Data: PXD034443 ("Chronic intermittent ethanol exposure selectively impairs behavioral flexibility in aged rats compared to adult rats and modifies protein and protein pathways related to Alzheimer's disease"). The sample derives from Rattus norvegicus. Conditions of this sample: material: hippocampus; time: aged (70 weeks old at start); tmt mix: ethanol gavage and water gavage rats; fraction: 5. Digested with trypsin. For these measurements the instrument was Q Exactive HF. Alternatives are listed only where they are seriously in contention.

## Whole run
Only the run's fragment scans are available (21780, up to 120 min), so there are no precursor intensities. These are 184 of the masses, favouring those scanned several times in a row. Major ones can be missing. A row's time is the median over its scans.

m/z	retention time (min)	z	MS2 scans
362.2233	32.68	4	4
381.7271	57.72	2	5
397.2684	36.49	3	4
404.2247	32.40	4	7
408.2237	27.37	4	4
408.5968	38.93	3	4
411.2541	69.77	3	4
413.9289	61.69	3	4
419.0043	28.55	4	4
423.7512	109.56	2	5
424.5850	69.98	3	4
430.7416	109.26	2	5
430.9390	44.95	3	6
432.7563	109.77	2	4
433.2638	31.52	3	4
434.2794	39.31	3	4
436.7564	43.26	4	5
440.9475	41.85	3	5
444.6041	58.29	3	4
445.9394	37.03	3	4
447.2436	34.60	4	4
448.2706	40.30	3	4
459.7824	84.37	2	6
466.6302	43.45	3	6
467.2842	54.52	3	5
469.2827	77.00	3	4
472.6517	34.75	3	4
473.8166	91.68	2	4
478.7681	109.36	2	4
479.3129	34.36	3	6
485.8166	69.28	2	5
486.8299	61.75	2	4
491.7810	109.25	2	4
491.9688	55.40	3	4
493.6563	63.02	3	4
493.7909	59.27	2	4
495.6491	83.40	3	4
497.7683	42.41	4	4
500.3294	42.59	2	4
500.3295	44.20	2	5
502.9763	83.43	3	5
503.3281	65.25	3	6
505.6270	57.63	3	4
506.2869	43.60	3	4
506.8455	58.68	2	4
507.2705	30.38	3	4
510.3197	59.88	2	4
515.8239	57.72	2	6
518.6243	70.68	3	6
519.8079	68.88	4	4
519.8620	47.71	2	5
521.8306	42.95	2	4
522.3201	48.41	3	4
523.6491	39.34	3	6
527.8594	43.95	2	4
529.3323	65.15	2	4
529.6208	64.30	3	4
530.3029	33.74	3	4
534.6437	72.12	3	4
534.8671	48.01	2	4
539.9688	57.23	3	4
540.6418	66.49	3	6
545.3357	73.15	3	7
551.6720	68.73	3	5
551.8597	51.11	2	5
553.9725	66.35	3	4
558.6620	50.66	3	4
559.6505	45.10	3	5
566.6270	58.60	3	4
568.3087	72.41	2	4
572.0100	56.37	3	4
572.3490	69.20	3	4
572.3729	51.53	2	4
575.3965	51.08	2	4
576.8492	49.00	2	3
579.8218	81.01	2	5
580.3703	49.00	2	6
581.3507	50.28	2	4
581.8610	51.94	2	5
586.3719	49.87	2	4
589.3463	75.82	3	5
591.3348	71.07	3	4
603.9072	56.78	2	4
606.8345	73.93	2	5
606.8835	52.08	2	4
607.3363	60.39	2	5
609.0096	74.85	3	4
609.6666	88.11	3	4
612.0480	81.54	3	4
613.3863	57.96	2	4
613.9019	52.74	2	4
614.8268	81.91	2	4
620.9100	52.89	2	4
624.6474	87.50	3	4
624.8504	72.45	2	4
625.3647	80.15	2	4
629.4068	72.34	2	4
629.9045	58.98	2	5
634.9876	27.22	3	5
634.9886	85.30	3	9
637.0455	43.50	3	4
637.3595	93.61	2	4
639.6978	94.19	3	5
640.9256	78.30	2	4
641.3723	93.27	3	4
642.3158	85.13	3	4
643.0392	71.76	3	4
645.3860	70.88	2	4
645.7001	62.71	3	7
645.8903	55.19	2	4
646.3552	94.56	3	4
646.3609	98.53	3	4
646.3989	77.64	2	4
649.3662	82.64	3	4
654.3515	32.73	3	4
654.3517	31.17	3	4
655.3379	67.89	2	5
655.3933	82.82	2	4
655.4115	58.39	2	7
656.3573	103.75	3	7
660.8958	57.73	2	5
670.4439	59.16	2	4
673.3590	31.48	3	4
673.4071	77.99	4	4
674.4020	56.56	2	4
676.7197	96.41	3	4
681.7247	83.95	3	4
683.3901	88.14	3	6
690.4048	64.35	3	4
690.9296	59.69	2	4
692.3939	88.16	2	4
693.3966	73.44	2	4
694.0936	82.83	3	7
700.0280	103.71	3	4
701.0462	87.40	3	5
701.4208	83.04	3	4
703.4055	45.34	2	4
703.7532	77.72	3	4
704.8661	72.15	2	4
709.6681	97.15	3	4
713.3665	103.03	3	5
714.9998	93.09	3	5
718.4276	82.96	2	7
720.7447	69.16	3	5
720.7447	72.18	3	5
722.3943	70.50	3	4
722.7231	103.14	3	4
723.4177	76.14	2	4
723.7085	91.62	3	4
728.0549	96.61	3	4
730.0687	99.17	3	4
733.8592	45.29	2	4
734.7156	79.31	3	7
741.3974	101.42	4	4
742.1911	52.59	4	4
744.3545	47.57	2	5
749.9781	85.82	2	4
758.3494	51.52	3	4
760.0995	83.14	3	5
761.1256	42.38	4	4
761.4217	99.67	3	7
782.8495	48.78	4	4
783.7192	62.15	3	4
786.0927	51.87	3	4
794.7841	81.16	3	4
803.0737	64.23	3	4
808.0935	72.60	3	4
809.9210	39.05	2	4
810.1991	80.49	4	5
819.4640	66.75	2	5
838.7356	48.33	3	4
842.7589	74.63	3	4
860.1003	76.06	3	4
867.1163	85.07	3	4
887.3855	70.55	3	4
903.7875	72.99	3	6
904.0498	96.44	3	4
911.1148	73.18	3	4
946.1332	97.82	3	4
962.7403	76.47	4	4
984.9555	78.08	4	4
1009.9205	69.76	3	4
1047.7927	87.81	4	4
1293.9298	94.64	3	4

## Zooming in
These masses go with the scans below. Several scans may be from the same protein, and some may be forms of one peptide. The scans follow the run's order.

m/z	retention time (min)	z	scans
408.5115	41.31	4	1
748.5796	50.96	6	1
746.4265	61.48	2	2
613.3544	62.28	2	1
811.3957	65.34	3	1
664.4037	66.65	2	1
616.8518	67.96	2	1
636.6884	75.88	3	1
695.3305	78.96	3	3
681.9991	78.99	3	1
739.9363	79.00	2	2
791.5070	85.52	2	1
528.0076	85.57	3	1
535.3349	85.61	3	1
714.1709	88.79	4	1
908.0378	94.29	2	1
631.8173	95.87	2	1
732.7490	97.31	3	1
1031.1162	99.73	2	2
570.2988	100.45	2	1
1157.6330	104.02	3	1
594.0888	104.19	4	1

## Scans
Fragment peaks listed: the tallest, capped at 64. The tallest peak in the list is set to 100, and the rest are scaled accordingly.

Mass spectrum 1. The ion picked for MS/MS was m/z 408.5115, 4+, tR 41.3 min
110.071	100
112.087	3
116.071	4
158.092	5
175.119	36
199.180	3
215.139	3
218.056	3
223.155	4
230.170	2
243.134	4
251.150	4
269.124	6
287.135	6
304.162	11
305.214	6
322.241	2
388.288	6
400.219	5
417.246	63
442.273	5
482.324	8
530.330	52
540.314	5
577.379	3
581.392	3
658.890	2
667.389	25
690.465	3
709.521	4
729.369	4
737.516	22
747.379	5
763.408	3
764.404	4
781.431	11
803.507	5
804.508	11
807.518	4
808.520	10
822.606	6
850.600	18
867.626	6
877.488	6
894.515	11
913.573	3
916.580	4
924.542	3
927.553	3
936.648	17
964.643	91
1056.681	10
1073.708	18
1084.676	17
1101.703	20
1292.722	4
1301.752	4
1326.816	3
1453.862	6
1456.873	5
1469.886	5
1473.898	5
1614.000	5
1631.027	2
Top hit: [TMTpro]-K[TMTpro]LNHLLER [firm]
Source protein: Glycosylphosphatidylinositol anchor attachment 1 (Gpaa1, F7EVW7)
Assignments:
| m/z | ion |
|---|---|
| 110.071 | imm H |
| 112.087 | imm R-17 |
| 158.092 | y1-17 |
| 175.119 | y1 |
| 215.139 | int. LE-28 |
| 223.155 | int. HL-28 |
| 243.134 | int. LE |
| 251.150 | int. HL |
| 287.135 | y2-17 |
| 304.162 | y2 |
| 305.214 | tag ion |
| 400.219 | y3-17 |
| 417.246 | y3 |
| 530.330 | y4 |
| 667.389 | y5 |
| 709.521 | a1 |
| 737.516 | b1 |
| 764.404 | y6-17 |
| 781.431 | y6 |
| 822.606 | a2 |
| 850.600 | b2 |
| 877.488 | y7-17 |
| 894.515 | y7 |
| 936.648 | a3 |
| 964.643 | b3 |
| 1073.708 | a4 |
| 1084.676 | b4-17 |
| 1101.703 | b4 |
| 1631.027 | precursor |

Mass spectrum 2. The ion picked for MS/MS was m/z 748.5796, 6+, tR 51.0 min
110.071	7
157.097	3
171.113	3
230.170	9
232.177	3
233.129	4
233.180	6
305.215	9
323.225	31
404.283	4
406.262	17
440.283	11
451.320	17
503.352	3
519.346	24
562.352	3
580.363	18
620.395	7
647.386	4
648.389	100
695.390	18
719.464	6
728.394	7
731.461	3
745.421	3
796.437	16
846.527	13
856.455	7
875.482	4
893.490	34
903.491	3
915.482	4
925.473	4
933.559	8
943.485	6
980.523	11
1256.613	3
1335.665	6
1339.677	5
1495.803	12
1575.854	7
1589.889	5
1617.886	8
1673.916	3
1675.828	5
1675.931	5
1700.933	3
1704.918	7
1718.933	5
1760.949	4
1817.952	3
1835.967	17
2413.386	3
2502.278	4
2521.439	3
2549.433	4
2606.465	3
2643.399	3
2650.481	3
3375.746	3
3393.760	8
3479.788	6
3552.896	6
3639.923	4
Top hit: no reliable match

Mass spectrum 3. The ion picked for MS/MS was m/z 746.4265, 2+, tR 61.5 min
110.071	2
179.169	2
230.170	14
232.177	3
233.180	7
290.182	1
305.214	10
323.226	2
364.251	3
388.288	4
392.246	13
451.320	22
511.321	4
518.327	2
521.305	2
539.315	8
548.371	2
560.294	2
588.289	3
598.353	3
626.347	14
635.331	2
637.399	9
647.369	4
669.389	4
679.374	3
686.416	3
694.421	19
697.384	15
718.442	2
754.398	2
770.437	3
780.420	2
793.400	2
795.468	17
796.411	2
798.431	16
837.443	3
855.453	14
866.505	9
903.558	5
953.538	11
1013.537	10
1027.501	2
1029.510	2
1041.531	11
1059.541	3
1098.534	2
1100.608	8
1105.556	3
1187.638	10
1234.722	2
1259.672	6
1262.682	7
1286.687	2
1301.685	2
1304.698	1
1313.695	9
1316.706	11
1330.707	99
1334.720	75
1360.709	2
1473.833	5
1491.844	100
Top hit: [TMTpro]-SFSATGWK[TMTpro] [firm]
Source protein: Kynurenine--oxoglutarate transaminase 1 (Kyat1, Q08415)
Assignments:
| m/z | ion |
|---|---|
| 305.214 | tag ion |
| 364.251 | a1 |
| 392.246 | b1 |
| 451.320 | y1 |
| 511.321 | a2 |
| 521.305 | b2-18 |
| 539.315 | b2 |
| 598.353 | a3 |
| 626.347 | b3 |
| 637.399 | y2 |
| 669.389 | a4 |
| 679.374 | b4-18 |
| 694.421 | y3 |
| 697.384 | b4 |
| 770.437 | a5 |
| 780.420 | b5-18 |
| 795.468 | y4 |
| 798.431 | b5 |
| 837.443 | b6-18 |
| 855.453 | b6 |
| 866.505 | y5 |
| 953.538 | y6 |
| 1013.537 | a7 |
| 1041.531 | b7 |
| 1100.608 | y7 |
| 1491.844 | precursor |

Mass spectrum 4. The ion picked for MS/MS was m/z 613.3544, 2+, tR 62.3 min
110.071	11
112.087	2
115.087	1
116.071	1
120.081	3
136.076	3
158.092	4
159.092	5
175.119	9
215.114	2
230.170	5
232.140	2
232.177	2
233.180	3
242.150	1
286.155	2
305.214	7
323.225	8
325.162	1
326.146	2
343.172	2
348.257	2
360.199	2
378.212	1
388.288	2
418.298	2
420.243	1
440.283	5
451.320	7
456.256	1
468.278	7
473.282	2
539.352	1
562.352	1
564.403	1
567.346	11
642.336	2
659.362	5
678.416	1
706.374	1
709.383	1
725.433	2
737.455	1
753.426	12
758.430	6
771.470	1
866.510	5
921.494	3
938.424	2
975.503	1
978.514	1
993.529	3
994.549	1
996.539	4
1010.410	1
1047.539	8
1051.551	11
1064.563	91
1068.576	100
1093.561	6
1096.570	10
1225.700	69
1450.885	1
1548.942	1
Top hit: [TMTpro]-YVWLQGR [firm]
Source protein: N-acylglucosamine 2-epimerase (Renbp, P51607)
Assignments:
| m/z | ion |
|---|---|
| 112.087 | imm R-17 |
| 136.076 | imm Y |
| 158.092 | y1-17 |
| 159.092 | imm W |
| 175.119 | y1 |
| 215.114 | y2-17 |
| 232.140 | y2 |
| 305.214 | tag ion |
| 343.172 | y3-17 |
| 360.199 | y3 |
| 440.283 | a1 |
| 456.256 | y4-17 |
| 468.278 | b1 |
| 473.282 | y4 |
| 539.352 | a2 |
| 567.346 | b2 |
| 642.336 | y5-17 |
| 659.362 | y5 |
| 725.433 | a3 |
| 753.426 | b3 |
| 758.430 | y6 |
| 866.510 | b4 |
| 1225.700 | precursor |

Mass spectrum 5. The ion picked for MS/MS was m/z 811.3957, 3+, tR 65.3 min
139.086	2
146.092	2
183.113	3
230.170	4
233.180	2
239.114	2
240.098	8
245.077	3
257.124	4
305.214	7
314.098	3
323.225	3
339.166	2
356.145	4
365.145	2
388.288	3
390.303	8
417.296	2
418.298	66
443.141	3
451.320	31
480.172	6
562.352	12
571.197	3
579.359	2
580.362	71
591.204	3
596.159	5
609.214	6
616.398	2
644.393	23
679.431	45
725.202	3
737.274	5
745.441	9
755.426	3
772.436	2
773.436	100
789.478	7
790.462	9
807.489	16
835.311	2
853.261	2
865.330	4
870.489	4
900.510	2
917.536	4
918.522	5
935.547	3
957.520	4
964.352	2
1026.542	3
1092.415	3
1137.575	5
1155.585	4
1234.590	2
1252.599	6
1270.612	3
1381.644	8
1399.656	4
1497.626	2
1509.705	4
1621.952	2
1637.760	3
Top hit: [TMTpro]-LPEEPSS[Phospho]EDEQQVEK[TMTpro] [good]
Source protein: Intersectin-1 (Itsn1, Q9WVE9)
Assignments:
| m/z | ion |
|---|---|
| 245.077 | int. ED |
| 257.124 | int. QQ |
| 305.214 | tag ion |
| 356.145 | int. PEE |
| 390.303 | a1 |
| 418.298 | b1 |
| 451.320 | y1 |
| 562.352 | y2-18 |
| 580.362 | y2 |
| 596.159 | int. PSS[Phospho]ED |
| 616.398 | a3 |
| 644.393 | b3 |
| 679.431 | y3 |
| 725.202 | int. PSS[Phospho]EDE |
| 745.441 | a4 |
| 755.426 | b4-18 |
| 773.436 | b4 |
| 789.478 | y4-18 |
| 790.462 | y4-17 |
| 807.489 | y4 |
| 870.489 | b5 |
| 917.536 | y5-18 |
| 918.522 | y5-17 |
| 935.547 | y5 |
| 957.520 | b6 |
| 1026.542 | b7-98 |
| 1155.585 | b8-98 |
| 1270.612 | b9-98 |
| 1399.656 | b10-98 |
| 1497.626 | b10 |

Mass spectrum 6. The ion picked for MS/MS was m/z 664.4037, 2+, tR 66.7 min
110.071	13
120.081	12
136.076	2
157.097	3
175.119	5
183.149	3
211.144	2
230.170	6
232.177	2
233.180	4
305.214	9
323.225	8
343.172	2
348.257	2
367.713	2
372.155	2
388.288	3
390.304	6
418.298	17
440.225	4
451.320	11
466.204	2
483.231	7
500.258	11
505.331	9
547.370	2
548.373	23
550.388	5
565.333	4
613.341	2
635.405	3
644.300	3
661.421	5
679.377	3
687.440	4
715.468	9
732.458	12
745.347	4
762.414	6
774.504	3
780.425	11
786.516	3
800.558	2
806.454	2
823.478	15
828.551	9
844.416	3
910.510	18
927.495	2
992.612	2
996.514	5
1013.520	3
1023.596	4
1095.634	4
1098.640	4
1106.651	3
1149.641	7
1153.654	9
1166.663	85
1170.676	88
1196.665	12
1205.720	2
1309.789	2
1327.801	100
Top hit: [TMTpro]-LSPLLPGGGGR [fair]
Source protein: Melanoma inhibitory activity protein 2 (Mia2, A0A8I5ZSK4), if the peptide is right
Assignments:
| m/z | ion |
|---|---|
| 175.119 | y1 |
| 305.214 | tag ion |
| 390.304 | a1 |
| 418.298 | b1 |
| 483.231 | y6-17 |
| 500.258 | y6 |
| 505.331 | b2 |
| 613.341 | y7 |
| 715.468 | b4 |
| 800.558 | a5 |
| 806.454 | y9-17 |
| 823.478 | y9 |
| 828.551 | b5 |
| 910.510 | y10 |
| 1327.801 | precursor |
Further peaks fit a co-eluting peptide: [TMTpro]-IM[Oxidation]NTFSVM[Oxidation]PSPK[TMTpro] [z=3] - y1 451.320, y2 548.373, b2 565.333, y3 635.405, b3 679.377, y4 732.458, b4 780.425, b5 927.495

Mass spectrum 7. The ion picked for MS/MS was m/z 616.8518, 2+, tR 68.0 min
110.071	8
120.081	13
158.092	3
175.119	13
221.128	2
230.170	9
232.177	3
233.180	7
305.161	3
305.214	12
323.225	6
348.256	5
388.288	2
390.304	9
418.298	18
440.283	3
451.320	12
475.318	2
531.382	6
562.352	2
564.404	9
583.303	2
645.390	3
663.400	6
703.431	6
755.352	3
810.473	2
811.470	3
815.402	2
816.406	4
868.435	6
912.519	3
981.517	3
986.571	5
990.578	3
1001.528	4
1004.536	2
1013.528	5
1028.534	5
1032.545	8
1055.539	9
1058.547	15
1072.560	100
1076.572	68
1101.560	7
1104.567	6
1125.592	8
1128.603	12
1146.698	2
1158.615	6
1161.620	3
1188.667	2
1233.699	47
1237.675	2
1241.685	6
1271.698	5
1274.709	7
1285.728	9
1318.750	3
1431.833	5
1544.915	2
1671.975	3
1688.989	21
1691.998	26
Top hit: [TMTpro]-LGSTFTFR [good]
Source protein: Kinesin-like protein KIF1A (Kif1a, F1M4A4)
Assignments:
| m/z | ion |
|---|---|
| 120.081 | imm F |
| 158.092 | y1-17 |
| 175.119 | y1 |
| 305.161 | y2-17 |
| 305.214 | tag ion |
| 390.304 | a1 |
| 418.298 | b1 |
| 475.318 | b2 |
| 562.352 | b3 |
| 645.390 | b4-18 |
| 663.400 | b4 |
| 810.473 | b5 |
| 815.402 | y7 |

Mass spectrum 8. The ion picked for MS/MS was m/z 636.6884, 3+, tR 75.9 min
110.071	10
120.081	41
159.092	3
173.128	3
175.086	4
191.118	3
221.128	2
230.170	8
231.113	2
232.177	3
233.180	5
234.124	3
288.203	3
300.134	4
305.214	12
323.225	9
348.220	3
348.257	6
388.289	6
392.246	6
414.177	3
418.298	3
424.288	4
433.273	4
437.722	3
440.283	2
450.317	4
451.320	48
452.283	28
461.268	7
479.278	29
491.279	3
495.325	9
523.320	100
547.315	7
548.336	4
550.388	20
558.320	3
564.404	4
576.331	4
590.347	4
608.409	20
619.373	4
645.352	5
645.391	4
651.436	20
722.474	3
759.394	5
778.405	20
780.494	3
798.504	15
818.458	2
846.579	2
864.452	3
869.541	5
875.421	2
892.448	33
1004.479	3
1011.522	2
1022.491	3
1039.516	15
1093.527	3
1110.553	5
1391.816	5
Top hit: [TMTpro]-SSPW[Oxidation]NFAFTVK[TMTpro] [fair]
Source protein: Band 4.1-like protein 1 (Epb41l1, Q9WTP0), if the peptide is right
Assignments:
| m/z | ion |
|---|---|
| 120.081 | imm F |
| 159.092 | imm W |
| 300.134 | int. PW[Oxidation] |
| 305.214 | tag ion |
| 392.246 | b1 |
| 414.177 | int. PW[Oxidation]N |
| 451.320 | y1 |
| 461.268 | b2-18 |
| 479.278 | b2 |
| 548.336 | a3 |
| 550.388 | y2 |
| 558.320 | b3-18 |
| 576.331 | b3 |
| 651.436 | y3 |
| 778.405 | b4 |
| 780.494 | y4-18 |
| 798.504 | y4 |
| 864.452 | a5 |
| 869.541 | y5 |
| 875.421 | b5-17 |
| 892.448 | b5 |
| 1011.522 | a6 |
| 1022.491 | b6-17 |
| 1039.516 | b6 |
| 1093.527 | b7-17 |
| 1110.553 | b7 |

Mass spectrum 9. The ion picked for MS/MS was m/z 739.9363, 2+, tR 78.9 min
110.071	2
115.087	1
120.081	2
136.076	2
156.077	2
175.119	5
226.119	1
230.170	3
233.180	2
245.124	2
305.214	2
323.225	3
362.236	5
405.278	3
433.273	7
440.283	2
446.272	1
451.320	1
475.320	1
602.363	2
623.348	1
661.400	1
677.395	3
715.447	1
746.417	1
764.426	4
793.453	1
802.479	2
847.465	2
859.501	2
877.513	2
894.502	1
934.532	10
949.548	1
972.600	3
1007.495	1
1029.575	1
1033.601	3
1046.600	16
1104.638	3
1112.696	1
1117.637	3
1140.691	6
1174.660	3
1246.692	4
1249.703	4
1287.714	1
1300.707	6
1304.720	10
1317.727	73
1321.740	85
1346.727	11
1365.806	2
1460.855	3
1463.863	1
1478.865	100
Top hit: [TMTpro]-GAPFSLGVALSR [firm]
Source protein: Voltage-dependent calcium channel subunit alpha-2/delta-3 (Cacna2d3, Q8CFG5)
Assignments:
| m/z | ion |
|---|---|
| 120.081 | imm F |
| 175.119 | y1 |
| 245.124 | y2-17 |
| 305.214 | tag ion |
| 362.236 | b1 |
| 405.278 | a2 |
| 433.273 | b2 |
| 446.272 | y4 |
| 602.363 | y6 |
| 677.395 | b4 |
| 715.447 | y7 |
| 746.417 | b5-18 |
| 764.426 | b5 |
| 802.479 | y8 |
| 859.501 | b6-18 |
| 877.513 | b6 |
| 934.532 | b7 |
| 949.548 | y9 |
| 1029.575 | y10-17 |
| 1033.601 | b8 |
| 1046.600 | y10 |
| 1104.638 | b9 |
| 1117.637 | y11 |
| 1478.865 | precursor |

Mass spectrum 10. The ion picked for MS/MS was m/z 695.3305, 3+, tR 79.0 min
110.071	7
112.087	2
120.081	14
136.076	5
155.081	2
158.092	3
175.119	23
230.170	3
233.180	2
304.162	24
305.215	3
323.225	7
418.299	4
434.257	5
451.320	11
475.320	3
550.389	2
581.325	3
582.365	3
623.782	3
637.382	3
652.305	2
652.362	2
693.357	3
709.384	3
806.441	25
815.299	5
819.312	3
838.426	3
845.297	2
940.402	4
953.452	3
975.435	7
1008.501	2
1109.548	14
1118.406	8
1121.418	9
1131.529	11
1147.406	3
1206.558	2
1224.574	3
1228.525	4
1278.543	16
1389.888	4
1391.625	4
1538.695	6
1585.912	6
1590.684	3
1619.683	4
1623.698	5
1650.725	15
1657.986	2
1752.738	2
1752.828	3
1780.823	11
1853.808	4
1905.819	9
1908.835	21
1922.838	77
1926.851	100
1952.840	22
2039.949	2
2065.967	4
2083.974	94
Top hit: [TMTpro]-EFAGEDTSDLFLEER + a sodium ion in place of a proton (+21.982 Da) (site open) [good]
Source protein: Exportin-1 (Xpo1, Q80U96)
Assignments:
| m/z | ion |
|---|---|
| 112.087 | imm R-17 |
| 120.081 | imm F |
| 158.092 | y1-17 |
| 175.119 | y1 |
| 304.162 | y2 |
| 305.215 | tag ion |
| 434.257 | b1 |
| 581.325 | b2 |
| 623.782 | y10^2+ |
| 652.362 | b3 |
| 693.357 | y5 |
| 709.384 | b4 |
| 806.441 | y6 |
| 838.426 | b5 |
| 975.435 | b6 |
| 1008.501 | y8 |
| 1109.548 | y9 |
| 1278.543 | b9 |
| 1391.625 | b10 |
| 1538.695 | b11 |
| 1650.725 | y14 |
| 1752.828 | a13 |
| 1780.823 | b13 |
| 2083.974 | precursor |

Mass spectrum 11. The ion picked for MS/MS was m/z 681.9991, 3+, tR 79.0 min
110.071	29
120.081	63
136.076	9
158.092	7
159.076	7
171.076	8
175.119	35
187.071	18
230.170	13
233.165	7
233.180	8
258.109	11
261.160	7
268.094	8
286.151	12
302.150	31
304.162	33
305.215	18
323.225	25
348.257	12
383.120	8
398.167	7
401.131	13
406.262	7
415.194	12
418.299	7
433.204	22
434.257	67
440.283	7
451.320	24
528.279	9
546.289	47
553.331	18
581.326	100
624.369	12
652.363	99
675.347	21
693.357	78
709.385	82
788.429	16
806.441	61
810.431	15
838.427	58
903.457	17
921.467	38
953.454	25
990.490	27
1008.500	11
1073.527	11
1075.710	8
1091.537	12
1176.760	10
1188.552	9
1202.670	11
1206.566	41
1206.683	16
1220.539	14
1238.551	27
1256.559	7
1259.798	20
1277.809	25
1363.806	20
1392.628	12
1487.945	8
Relative to scan 10, this peptide measures about 39.99 Da lighter. The peaks in common include that scan's b3, b4, b5, y1, y2, y5, y6 and y8. Shifted by that mass: that scan's b9 to 1238.551.
Top hit: [TMTpro]-EFAGEDT[Dehydrated]SDLFLEER [tentative] / [TMTpro]-EFAGEDTS[Dehydrated]DLFLEER [speculative] / [TMTpro]-EFAGEDTSD[Dehydrated]LFLEER [speculative]
The peaks do not settle the modification site.
Source protein: Exportin-1 (Xpo1, Q80U96)
Assignments (first sequence):
| m/z | ion |
|---|---|
| 120.081 | imm F |
| 158.092 | y1-17 |
| 159.076 | int. GE-28 |
| 171.076 | int. T[Dehydrated]S |
| 175.119 | y1 |
| 187.071 | int. GE |
| 233.165 | int. LF-28 |
| 258.109 | int. AGE |
| 261.160 | int. LF |
| 286.151 | y2-18 |
| 304.162 | y2 |
| 305.215 | tag ion |
| 401.131 | int. DT[Dehydrated]SD |
| 406.262 | a1 |
| 415.194 | y3-18 |
| 433.204 | y3 |
| 434.257 | b1 |
| 528.279 | y4-18 |
| 546.289 | y4 |
| 553.331 | a2 |
| 581.326 | b2 |
| 624.369 | a3 |
| 652.363 | b3 |
| 675.347 | y5-18 |
| 693.357 | y5 |
| 709.385 | b4 |
| 788.429 | y6-18 |
| 806.441 | y6 |
| 810.431 | a5 |
| 838.427 | b5 |
| 903.457 | y7-18 |
| 921.467 | y7 |
| 953.454 | b6 |
| 990.490 | y8-18 |
| 1008.500 | y8 |
| 1073.527 | y9-18 |
| 1091.537 | y9 |
| 1188.552 | y10-18 |
| 1206.566 | y10 |
| 1220.539 | b9-18 |
| 1238.551 | b9 |
| 1392.628 | y12 |

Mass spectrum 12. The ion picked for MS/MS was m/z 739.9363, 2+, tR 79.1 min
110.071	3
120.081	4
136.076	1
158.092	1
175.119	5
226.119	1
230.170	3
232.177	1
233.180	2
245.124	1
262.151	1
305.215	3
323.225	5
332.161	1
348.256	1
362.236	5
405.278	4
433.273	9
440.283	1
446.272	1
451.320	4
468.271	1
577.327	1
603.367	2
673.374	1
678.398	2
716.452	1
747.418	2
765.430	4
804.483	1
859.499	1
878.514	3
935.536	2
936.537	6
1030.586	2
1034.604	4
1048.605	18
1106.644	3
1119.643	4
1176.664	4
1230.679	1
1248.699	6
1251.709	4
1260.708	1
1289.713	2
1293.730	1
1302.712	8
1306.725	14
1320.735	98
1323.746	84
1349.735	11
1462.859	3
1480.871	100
The same precursor as scan 9 and at about the same time. Recurring here: that scan's b1, b2, y1 and y4.
Top hit: [TMTpro]-GAPFSLGVALSR [good]
Source protein: Voltage-dependent calcium channel subunit alpha-2/delta-3 (Cacna2d3, Q8CFG5)
Assignments:
| m/z | ion |
|---|---|
| 120.081 | imm F |
| 158.092 | y1-17 |
| 175.119 | y1 |
| 245.124 | y2-17 |
| 262.151 | y2 |
| 305.215 | tag ion |
| 362.236 | b1 |
| 405.278 | a2 |
| 433.273 | b2 |
| 446.272 | y4 |
| 859.499 | b6-18 |

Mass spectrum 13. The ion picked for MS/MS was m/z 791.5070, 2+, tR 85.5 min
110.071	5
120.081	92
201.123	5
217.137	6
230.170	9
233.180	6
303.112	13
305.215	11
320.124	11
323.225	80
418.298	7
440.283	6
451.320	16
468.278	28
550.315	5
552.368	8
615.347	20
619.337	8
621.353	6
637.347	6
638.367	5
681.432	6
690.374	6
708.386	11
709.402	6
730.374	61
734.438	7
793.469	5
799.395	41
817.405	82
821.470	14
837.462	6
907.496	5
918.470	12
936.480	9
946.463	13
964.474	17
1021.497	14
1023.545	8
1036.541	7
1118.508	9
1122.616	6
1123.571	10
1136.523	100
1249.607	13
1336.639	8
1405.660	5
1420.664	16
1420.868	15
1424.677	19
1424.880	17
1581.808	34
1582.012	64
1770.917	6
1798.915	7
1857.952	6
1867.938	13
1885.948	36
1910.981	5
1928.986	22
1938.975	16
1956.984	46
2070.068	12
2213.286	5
Top hit: [TMTpro]-IAESLSLLK[TMTpro] [good]
Source protein: Dynamin-like GTPase OPA1, mitochondrial (Opa1, Q2TA68)
Assignments:
| m/z | ion |
|---|---|
| 305.215 | tag ion |
| 418.298 | b1 |
| 451.320 | y1 |
| 1582.012 | precursor |

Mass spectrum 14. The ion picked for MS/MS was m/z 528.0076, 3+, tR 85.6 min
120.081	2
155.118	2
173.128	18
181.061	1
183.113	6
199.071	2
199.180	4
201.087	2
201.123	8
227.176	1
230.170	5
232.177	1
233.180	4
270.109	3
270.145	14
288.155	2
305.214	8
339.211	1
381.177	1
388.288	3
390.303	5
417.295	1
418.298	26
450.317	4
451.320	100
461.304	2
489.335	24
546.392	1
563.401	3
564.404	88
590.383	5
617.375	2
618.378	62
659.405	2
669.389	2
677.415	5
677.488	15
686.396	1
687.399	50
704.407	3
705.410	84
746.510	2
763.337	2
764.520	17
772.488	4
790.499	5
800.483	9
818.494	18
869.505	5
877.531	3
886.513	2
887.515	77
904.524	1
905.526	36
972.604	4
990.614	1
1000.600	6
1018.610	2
Top hit: [TMTpro]-IAESLSLLK[TMTpro] [firm]
Source protein: Dynamin-like GTPase OPA1, mitochondrial (Opa1, Q2TA68)
Assignments:
| m/z | ion |
|---|---|
| 173.128 | int. SL-28 |
| 183.113 | int. SL-18 |
| 199.180 | int. LL-28 |
| 201.087 | int. AE |
| 201.123 | int. SL |
| 227.176 | int. LL |
| 270.145 | int. SLS-18 |
| 288.155 | int. SLS |
| 305.214 | tag ion |
| 390.303 | a1 |
| 418.298 | b1 |
| 451.320 | y1 |
| 489.335 | b2 |
| 546.392 | y2-18 |
| 564.404 | y2 |
| 590.383 | a3 |
| 618.378 | b3 |
| 677.415 | a4 |
| 677.488 | y3 |
| 687.399 | b4-18 |
| 705.410 | b4 |
| 746.510 | y4-18 |
| 764.520 | y4 |
| 790.499 | a5 |
| 800.483 | b5-18 |
| 818.494 | b5 |
| 877.531 | a6 |
| 887.515 | b6-18 |
| 905.526 | b6 |
| 990.614 | a7 |
| 1000.600 | b7-18 |
| 1018.610 | b7 |

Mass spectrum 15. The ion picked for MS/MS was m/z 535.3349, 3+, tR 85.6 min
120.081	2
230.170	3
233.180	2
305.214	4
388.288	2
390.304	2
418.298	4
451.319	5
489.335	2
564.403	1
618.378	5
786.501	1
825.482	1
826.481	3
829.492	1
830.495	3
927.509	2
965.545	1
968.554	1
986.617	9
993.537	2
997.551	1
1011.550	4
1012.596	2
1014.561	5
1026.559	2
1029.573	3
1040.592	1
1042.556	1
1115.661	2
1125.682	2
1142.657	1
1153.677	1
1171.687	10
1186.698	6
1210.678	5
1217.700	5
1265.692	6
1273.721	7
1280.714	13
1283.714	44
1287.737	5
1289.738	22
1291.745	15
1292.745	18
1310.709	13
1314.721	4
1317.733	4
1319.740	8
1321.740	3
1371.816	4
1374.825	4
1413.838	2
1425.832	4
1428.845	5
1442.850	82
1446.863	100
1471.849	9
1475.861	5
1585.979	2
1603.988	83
Top hit: no confident match

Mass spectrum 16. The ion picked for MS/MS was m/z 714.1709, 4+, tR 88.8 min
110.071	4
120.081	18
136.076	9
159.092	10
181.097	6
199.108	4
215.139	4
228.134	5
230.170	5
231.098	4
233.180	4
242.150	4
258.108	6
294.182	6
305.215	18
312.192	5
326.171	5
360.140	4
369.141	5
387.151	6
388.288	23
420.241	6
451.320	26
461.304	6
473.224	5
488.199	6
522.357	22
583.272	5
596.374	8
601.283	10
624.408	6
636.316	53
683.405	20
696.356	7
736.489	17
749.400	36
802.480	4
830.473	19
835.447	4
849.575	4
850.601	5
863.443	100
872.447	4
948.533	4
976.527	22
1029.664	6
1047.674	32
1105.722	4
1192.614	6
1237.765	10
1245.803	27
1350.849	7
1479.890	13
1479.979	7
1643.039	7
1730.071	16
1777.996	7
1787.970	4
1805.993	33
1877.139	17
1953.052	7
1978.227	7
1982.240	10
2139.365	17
Top hit: [TMTpro]-DTDINIFSYK[TMTpro]PTLLTAK[TMTpro] as its M+1 isotope [firm]
Source protein: Cap-specific mRNA (nucleoside-2'-O-)-methyltransferase 1 (Cmtr1, Q5U2Z5)
Assignments:
| m/z | ion |
|---|---|
| 120.081 | imm F |
| 136.076 | imm Y |
| 181.097 | int. PT-18 |
| 199.108 | int. PT |
| 215.139 | int. TL |
| 228.134 | int. IN |
| 294.182 | int. PTL-18 |
| 305.215 | tag ion |
| 312.192 | int. PTL |
| 420.241 | b1 |
| 451.320 | y1 |
| 522.357 | y2 |
| 596.374 | int. YK[TMTpro] |
| 636.316 | b3 |
| 683.405 | int. SYK[TMTpro] |
| 736.489 | y4 |
| 749.400 | b4 |
| 830.473 | int. FSYK[TMTpro] |
| 835.447 | a5 |
| 849.575 | y5 |
| 863.443 | b5 |
| 948.533 | a6 |
| 976.527 | b6 |
| 1029.664 | y7-18 |
| 1047.674 | y7 |
| 1192.614 | b8-18 |
| 1479.979 | y8 |
| 1643.039 | y9 |
| 1730.071 | y10 |
| 1777.996 | a10 |
| 1787.970 | b10-18 |
| 1805.993 | b10 |
| 1877.139 | y11 |

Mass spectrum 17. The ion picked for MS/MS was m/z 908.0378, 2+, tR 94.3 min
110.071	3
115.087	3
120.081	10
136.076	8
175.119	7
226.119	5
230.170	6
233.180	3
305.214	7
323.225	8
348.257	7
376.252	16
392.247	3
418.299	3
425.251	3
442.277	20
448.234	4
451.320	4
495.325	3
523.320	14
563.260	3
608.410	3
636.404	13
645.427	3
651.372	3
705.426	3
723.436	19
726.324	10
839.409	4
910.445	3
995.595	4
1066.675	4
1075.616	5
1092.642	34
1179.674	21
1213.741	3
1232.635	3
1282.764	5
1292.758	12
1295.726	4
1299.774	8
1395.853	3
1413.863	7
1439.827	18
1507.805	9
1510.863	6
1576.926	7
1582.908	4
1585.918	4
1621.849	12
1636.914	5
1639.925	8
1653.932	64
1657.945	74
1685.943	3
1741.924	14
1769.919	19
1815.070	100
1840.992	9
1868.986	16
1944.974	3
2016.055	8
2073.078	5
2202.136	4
Top hit: [TMTpro]-AFLSPPTLLEGPLR [firm]
Source protein: Melanoma inhibitory activity protein 2 (Mia2, A0A8I5ZSK4)
Assignments:
| m/z | ion |
|---|---|
| 120.081 | imm F |
| 175.119 | y1 |
| 305.214 | tag ion |
| 348.257 | a1 |
| 376.252 | b1 |
| 425.251 | y4-17 |
| 442.277 | y4 |
| 495.325 | a2 |
| 523.320 | b2 |
| 608.410 | a3 |
| 636.404 | b3 |
| 651.372 | int. PPTLLE |
| 705.426 | b4-18 |
| 723.436 | b4 |
| 995.595 | y9 |
| 1075.616 | y10-17 |
| 1092.642 | y10 |
| 1179.674 | y11 |
| 1292.758 | y12 |
| 1439.827 | y13 |
| 1815.070 | precursor |

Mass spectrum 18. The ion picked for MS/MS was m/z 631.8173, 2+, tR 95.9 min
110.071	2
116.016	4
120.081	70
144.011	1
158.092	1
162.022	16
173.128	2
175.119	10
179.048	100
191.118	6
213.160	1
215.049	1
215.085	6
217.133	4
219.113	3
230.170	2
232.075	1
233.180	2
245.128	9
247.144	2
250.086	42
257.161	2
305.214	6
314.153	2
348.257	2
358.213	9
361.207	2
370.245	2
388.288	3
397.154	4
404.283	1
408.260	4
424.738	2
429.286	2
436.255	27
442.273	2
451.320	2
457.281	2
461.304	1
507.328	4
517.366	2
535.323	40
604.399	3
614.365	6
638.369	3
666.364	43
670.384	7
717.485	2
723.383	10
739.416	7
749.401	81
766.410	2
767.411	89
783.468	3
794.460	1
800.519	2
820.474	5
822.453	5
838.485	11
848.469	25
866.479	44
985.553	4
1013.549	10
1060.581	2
Top hit: [TMTpro]-MVMTVFAC[Carbamidomethyl] [firm]
Source protein: Plastin-3 (Pls3, Q63598)
Assignments:
| m/z | ion |
|---|---|
| 120.081 | imm F |
| 179.048 | y1 |
| 191.118 | int. FA-28 |
| 219.113 | int. FA |
| 232.075 | y2-18 |
| 247.144 | int. VF |
| 250.086 | y2 |
| 305.214 | tag ion |
| 397.154 | y3 |
| 408.260 | a1 |
| 436.255 | b1 |
| 507.328 | a2 |
| 535.323 | b2 |
| 638.369 | a3 |
| 666.364 | b3 |
| 739.416 | a4 |
| 749.401 | b4-18 |
| 767.411 | b4 |
| 838.485 | a5 |
| 848.469 | b5-18 |
| 866.479 | b5 |
| 985.553 | a6 |
| 1013.549 | b6 |

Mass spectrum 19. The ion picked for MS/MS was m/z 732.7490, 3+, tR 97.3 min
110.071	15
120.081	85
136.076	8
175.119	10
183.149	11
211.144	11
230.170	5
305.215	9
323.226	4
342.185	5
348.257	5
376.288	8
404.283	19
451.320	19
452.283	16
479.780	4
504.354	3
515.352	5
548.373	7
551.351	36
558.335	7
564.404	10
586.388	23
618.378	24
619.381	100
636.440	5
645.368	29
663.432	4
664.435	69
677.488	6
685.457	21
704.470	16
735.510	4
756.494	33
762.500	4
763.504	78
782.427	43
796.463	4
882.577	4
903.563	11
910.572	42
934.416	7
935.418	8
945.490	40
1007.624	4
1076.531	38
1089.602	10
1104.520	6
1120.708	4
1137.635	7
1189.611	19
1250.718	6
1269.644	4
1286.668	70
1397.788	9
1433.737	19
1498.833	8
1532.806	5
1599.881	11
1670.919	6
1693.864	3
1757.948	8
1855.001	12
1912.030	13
Top hit: [TMTpro]-FVLVFPLMYHSLNGVR [firm]
Source protein: Succinate dehydrogenase cytochrome b560 subunit, mitochondrial (Sdhc, F7FI92)
Assignments:
| m/z | ion |
|---|---|
| 110.071 | imm H |
| 120.081 | imm F |
| 136.076 | imm Y |
| 175.119 | y1 |
| 183.149 | int. PL-28 |
| 211.144 | int. PL |
| 305.215 | tag ion |
| 342.185 | int. PLM |
| 452.283 | b1 |
| 551.351 | b2 |
| 558.335 | y5 |
| 636.440 | a3 |
| 645.368 | y6 |
| 664.435 | b3 |
| 735.510 | a4 |
| 763.504 | b4 |
| 782.427 | y7 |
| 882.577 | a5 |
| 910.572 | b5 |
| 945.490 | y8 |
| 1007.624 | b6 |
| 1076.531 | y9 |
| 1120.708 | b7 |
| 1189.611 | y10 |
| 1269.644 | y11-17 |
| 1286.668 | y11 |
| 1433.737 | y12 |
| 1532.806 | y13 |

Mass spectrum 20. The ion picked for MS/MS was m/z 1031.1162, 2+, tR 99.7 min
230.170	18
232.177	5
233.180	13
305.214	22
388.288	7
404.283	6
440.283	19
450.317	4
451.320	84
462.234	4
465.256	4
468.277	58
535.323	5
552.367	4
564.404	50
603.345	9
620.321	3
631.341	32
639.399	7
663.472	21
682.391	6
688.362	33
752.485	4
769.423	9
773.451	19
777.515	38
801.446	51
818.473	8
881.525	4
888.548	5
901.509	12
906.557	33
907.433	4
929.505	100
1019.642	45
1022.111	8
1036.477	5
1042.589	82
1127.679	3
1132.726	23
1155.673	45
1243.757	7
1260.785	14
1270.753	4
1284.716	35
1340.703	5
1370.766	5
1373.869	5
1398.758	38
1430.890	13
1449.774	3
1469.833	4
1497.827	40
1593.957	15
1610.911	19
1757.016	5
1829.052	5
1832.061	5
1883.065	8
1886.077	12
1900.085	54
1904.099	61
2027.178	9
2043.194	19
Top hit: [TMTpro]-YYGLQILENVIK[TMTpro] [firm]
Source protein: Exportin-1 (Xpo1, Q80U96)
Assignments:
| m/z | ion |
|---|---|
| 305.214 | tag ion |
| 440.283 | a1 |
| 451.320 | y1 |
| 462.234 | int. YGLQ |
| 468.277 | b1 |
| 564.404 | y2 |
| 603.345 | a2 |
| 631.341 | b2 |
| 663.472 | y3 |
| 688.362 | b3 |
| 773.451 | a4 |
| 777.515 | y4 |
| 801.446 | b4 |
| 888.548 | y5-18 |
| 901.509 | a5 |
| 906.557 | y5 |
| 929.505 | b5 |
| 1019.642 | y6 |
| 1022.111 | precursor-18^2+ |
| 1042.589 | b6 |
| 1127.679 | a7 |
| 1132.726 | y7 |
| 1155.673 | b7 |
| 1243.757 | y8-17 |
| 1260.785 | y8 |
| 1284.716 | b8 |
| 1370.766 | a9 |
| 1373.869 | y9 |
| 1398.758 | b9 |
| 1430.890 | y10 |
| 1469.833 | a10 |
| 1497.827 | b10 |
| 1593.957 | y11 |
| 1610.911 | b11 |

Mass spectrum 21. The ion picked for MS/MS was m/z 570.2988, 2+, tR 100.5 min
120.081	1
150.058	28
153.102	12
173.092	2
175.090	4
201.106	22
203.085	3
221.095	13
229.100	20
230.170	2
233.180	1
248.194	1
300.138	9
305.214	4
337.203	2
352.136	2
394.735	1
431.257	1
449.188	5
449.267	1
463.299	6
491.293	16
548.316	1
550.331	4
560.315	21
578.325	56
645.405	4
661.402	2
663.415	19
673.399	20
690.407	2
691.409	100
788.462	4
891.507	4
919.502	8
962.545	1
Top hit: [TMTpro]-WSLPMAM [firm]
Source protein: Succinate dehydrogenase cytochrome b560 subunit, mitochondrial (Sdhc, F7FI92)
Assignments:
| m/z | ion |
|---|---|
| 150.058 | y1 |
| 201.106 | int. PM-28 |
| 203.085 | y2-18 |
| 221.095 | y2 |
| 229.100 | int. PM |
| 300.138 | int. PMA |
| 305.214 | tag ion |
| 352.136 | y3 |
| 449.188 | y4 |
| 463.299 | a1 |
| 491.293 | b1 |
| 550.331 | a2 |
| 560.315 | b2-18 |
| 578.325 | b2 |
| 663.415 | a3 |
| 673.399 | b3-18 |
| 691.409 | b3 |
| 788.462 | b4 |
| 891.507 | a5 |
| 919.502 | b5 |

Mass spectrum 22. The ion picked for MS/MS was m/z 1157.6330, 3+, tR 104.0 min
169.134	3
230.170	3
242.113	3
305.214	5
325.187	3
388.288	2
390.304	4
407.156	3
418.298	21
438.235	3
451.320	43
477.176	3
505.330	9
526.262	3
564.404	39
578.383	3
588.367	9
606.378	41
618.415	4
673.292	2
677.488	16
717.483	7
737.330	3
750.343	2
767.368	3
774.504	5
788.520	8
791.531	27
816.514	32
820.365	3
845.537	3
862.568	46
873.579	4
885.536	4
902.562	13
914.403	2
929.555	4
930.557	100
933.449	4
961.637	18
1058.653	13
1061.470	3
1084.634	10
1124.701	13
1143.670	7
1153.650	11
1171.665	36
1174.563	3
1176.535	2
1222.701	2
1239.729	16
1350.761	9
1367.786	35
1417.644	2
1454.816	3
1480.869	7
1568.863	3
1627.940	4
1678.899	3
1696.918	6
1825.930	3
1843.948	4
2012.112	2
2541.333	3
Top hit: [TMTpro]-ISTPLNPGSPVSNQM[Oxidation]FIQDYVANLLK[TMTpro] [firm]
Source protein: Exportin-1 (Xpo1, Q80U96)
Assignments:
| m/z | ion |
|---|---|
| 242.113 | int. PGS |
| 305.214 | tag ion |
| 325.187 | int. PLN |
| 390.304 | a1 |
| 407.156 | int. QDY |
| 418.298 | b1 |
| 438.235 | int. PGSPV |
| 451.320 | y1 |
| 477.176 | int. SNQM[Oxidation] |
| 505.330 | b2 |
| 526.262 | int. PVSNQ |
| 564.404 | y2 |
| 578.383 | a3 |
| 588.367 | b3-18 |
| 606.378 | b3 |
| 673.292 | int. PVSNQM[Oxidation] |
| 677.488 | y3 |
| 774.504 | y4-17 |
| 788.520 | a5 |
| 791.531 | y4 |
| 816.514 | b5 |
| 845.537 | y5-17 |
| 862.568 | y5 |
| 902.562 | a6 |
| 930.557 | b6 |
| 961.637 | y6 |
| 1084.634 | b8 |
| 1124.701 | y7 |
| 1143.670 | a9 |
| 1153.650 | b9-18 |
| 1171.665 | b9 |
| 1222.701 | y8-17 |
| 1239.729 | y8 |
| 1350.761 | b11-17 |
| 1367.786 | b11 |
| 1454.816 | b12 |
| 1480.869 | y10 |
| 1568.863 | b13 |
| 1627.940 | y11 |
| 1678.899 | b14-18 |
| 1696.918 | b14 |
| 1825.930 | b15-18 |
| 1843.948 | b15 |
| 2541.333 | y20 |

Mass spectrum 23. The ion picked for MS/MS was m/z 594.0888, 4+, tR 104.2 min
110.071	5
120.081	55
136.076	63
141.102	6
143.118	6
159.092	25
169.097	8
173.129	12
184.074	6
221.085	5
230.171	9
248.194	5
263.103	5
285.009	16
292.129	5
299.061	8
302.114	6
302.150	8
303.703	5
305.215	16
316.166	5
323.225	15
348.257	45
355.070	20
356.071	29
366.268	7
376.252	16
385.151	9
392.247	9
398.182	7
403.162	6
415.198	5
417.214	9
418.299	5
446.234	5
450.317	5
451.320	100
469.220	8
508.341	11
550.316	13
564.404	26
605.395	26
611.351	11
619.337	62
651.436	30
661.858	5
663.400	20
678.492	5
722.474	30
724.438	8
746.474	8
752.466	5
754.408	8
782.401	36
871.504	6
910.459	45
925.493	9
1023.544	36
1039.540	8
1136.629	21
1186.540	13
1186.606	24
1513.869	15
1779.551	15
Top hit: [TMTpro]-AENYQLLWDTIASLK[TMTpro] [firm]
Source protein: Discs, large homolog 2 (Drosophila), isoform CRA_a (Dlg2, A6I655)
Assignments:
| m/z | ion |
|---|---|
| 136.076 | imm Y |
| 159.092 | imm W |
| 292.129 | int. YQ |
| 302.114 | int. WD |
| 305.215 | tag ion |
| 348.257 | a1 |
| 376.252 | b1 |
| 385.151 | int. WDT-18 |
| 403.162 | int. WDT |
| 415.198 | int. LWD |
| 451.320 | y1 |
| 564.404 | y2 |
| 619.337 | b3 |
| 651.436 | y3 |
| 722.474 | y4 |
| 754.408 | a4 |
| 782.401 | b4 |
| 910.459 | b5 |
| 1023.544 | b6 |
| 1136.629 | b7 |

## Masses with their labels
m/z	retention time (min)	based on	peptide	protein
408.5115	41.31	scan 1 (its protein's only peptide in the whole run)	[TMTpro]-K[TMTpro]LNHLLER	Gpaa1 (rests on one peptide)
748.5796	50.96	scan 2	unassigned	-
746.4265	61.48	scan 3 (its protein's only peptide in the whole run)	[TMTpro]-SFSATGWK[TMTpro]	Kyat1 (rests on one peptide)
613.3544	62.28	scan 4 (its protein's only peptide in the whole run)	[TMTpro]-YVWLQGR	Renbp (rests on one peptide)
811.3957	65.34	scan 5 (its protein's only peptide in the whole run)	[TMTpro]-LPEEPSS[Phospho]EDEQQVEK[TMTpro]	Itsn1 (rests on one peptide)
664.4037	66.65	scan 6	[TMTpro]-LSPLLPGGGGR (uncertain)	Mia2, if the peptide is right
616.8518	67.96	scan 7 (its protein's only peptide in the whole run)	[TMTpro]-LGSTFTFR	Kif1a (rests on one peptide)
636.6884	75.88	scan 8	[TMTpro]-SSPW[Oxidation]NFAFTVK[TMTpro] (uncertain)	Epb41l1, if the peptide is right
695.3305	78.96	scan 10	[TMTpro]-EFAGEDTSDLFLEER with a sodium ion in place of a proton (+21.982 Da) (unlocalised)	Xpo1
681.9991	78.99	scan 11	[TMTpro]-EFAGEDT[Dehydrated]SDLFLEER (site uncertain)	Xpo1
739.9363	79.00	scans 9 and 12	[TMTpro]-GAPFSLGVALSR	Cacna2d3
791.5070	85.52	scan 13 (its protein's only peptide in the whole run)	[TMTpro]-IAESLSLLK[TMTpro]	Opa1 (rests on one peptide)
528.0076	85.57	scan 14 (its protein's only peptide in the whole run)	[TMTpro]-IAESLSLLK[TMTpro]	Opa1 (rests on one peptide)
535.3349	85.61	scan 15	unassigned	-
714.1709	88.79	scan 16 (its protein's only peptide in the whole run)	[TMTpro]-DTDINIFSYK[TMTpro]PTLLTAK[TMTpro] as its M+1 isotope	Cmtr1 (rests on one peptide)
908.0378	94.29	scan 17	[TMTpro]-AFLSPPTLLEGPLR	Mia2
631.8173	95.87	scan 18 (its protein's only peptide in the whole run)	[TMTpro]-MVMTVFAC[Carbamidomethyl]	Pls3 (rests on one peptide)
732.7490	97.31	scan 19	[TMTpro]-FVLVFPLMYHSLNGVR	Sdhc
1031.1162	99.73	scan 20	[TMTpro]-YYGLQILENVIK[TMTpro]	Xpo1
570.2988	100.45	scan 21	[TMTpro]-WSLPMAM	Sdhc
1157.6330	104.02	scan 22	[TMTpro]-ISTPLNPGSPVSNQM[Oxidation]FIQDYVANLLK[TMTpro]	Xpo1
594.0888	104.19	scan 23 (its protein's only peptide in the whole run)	[TMTpro]-AENYQLLWDTIASLK[TMTpro]	Dlg2 (rests on one peptide)

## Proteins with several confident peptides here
- Scans 10, 11, 20 and 22: 3 peptides of Exportin-1 (Xpo1, Q80U96). These scans cover residues 77-88, 958-983 and 1024-1038 of its 1071 residues.
- Scans 19 and 21: 2 peptides of Succinate dehydrogenase cytochrome b560 subunit, mitochondrial (Sdhc, F7FI92). These scans cover residues 61-67 and 118-133 of its 169 residues.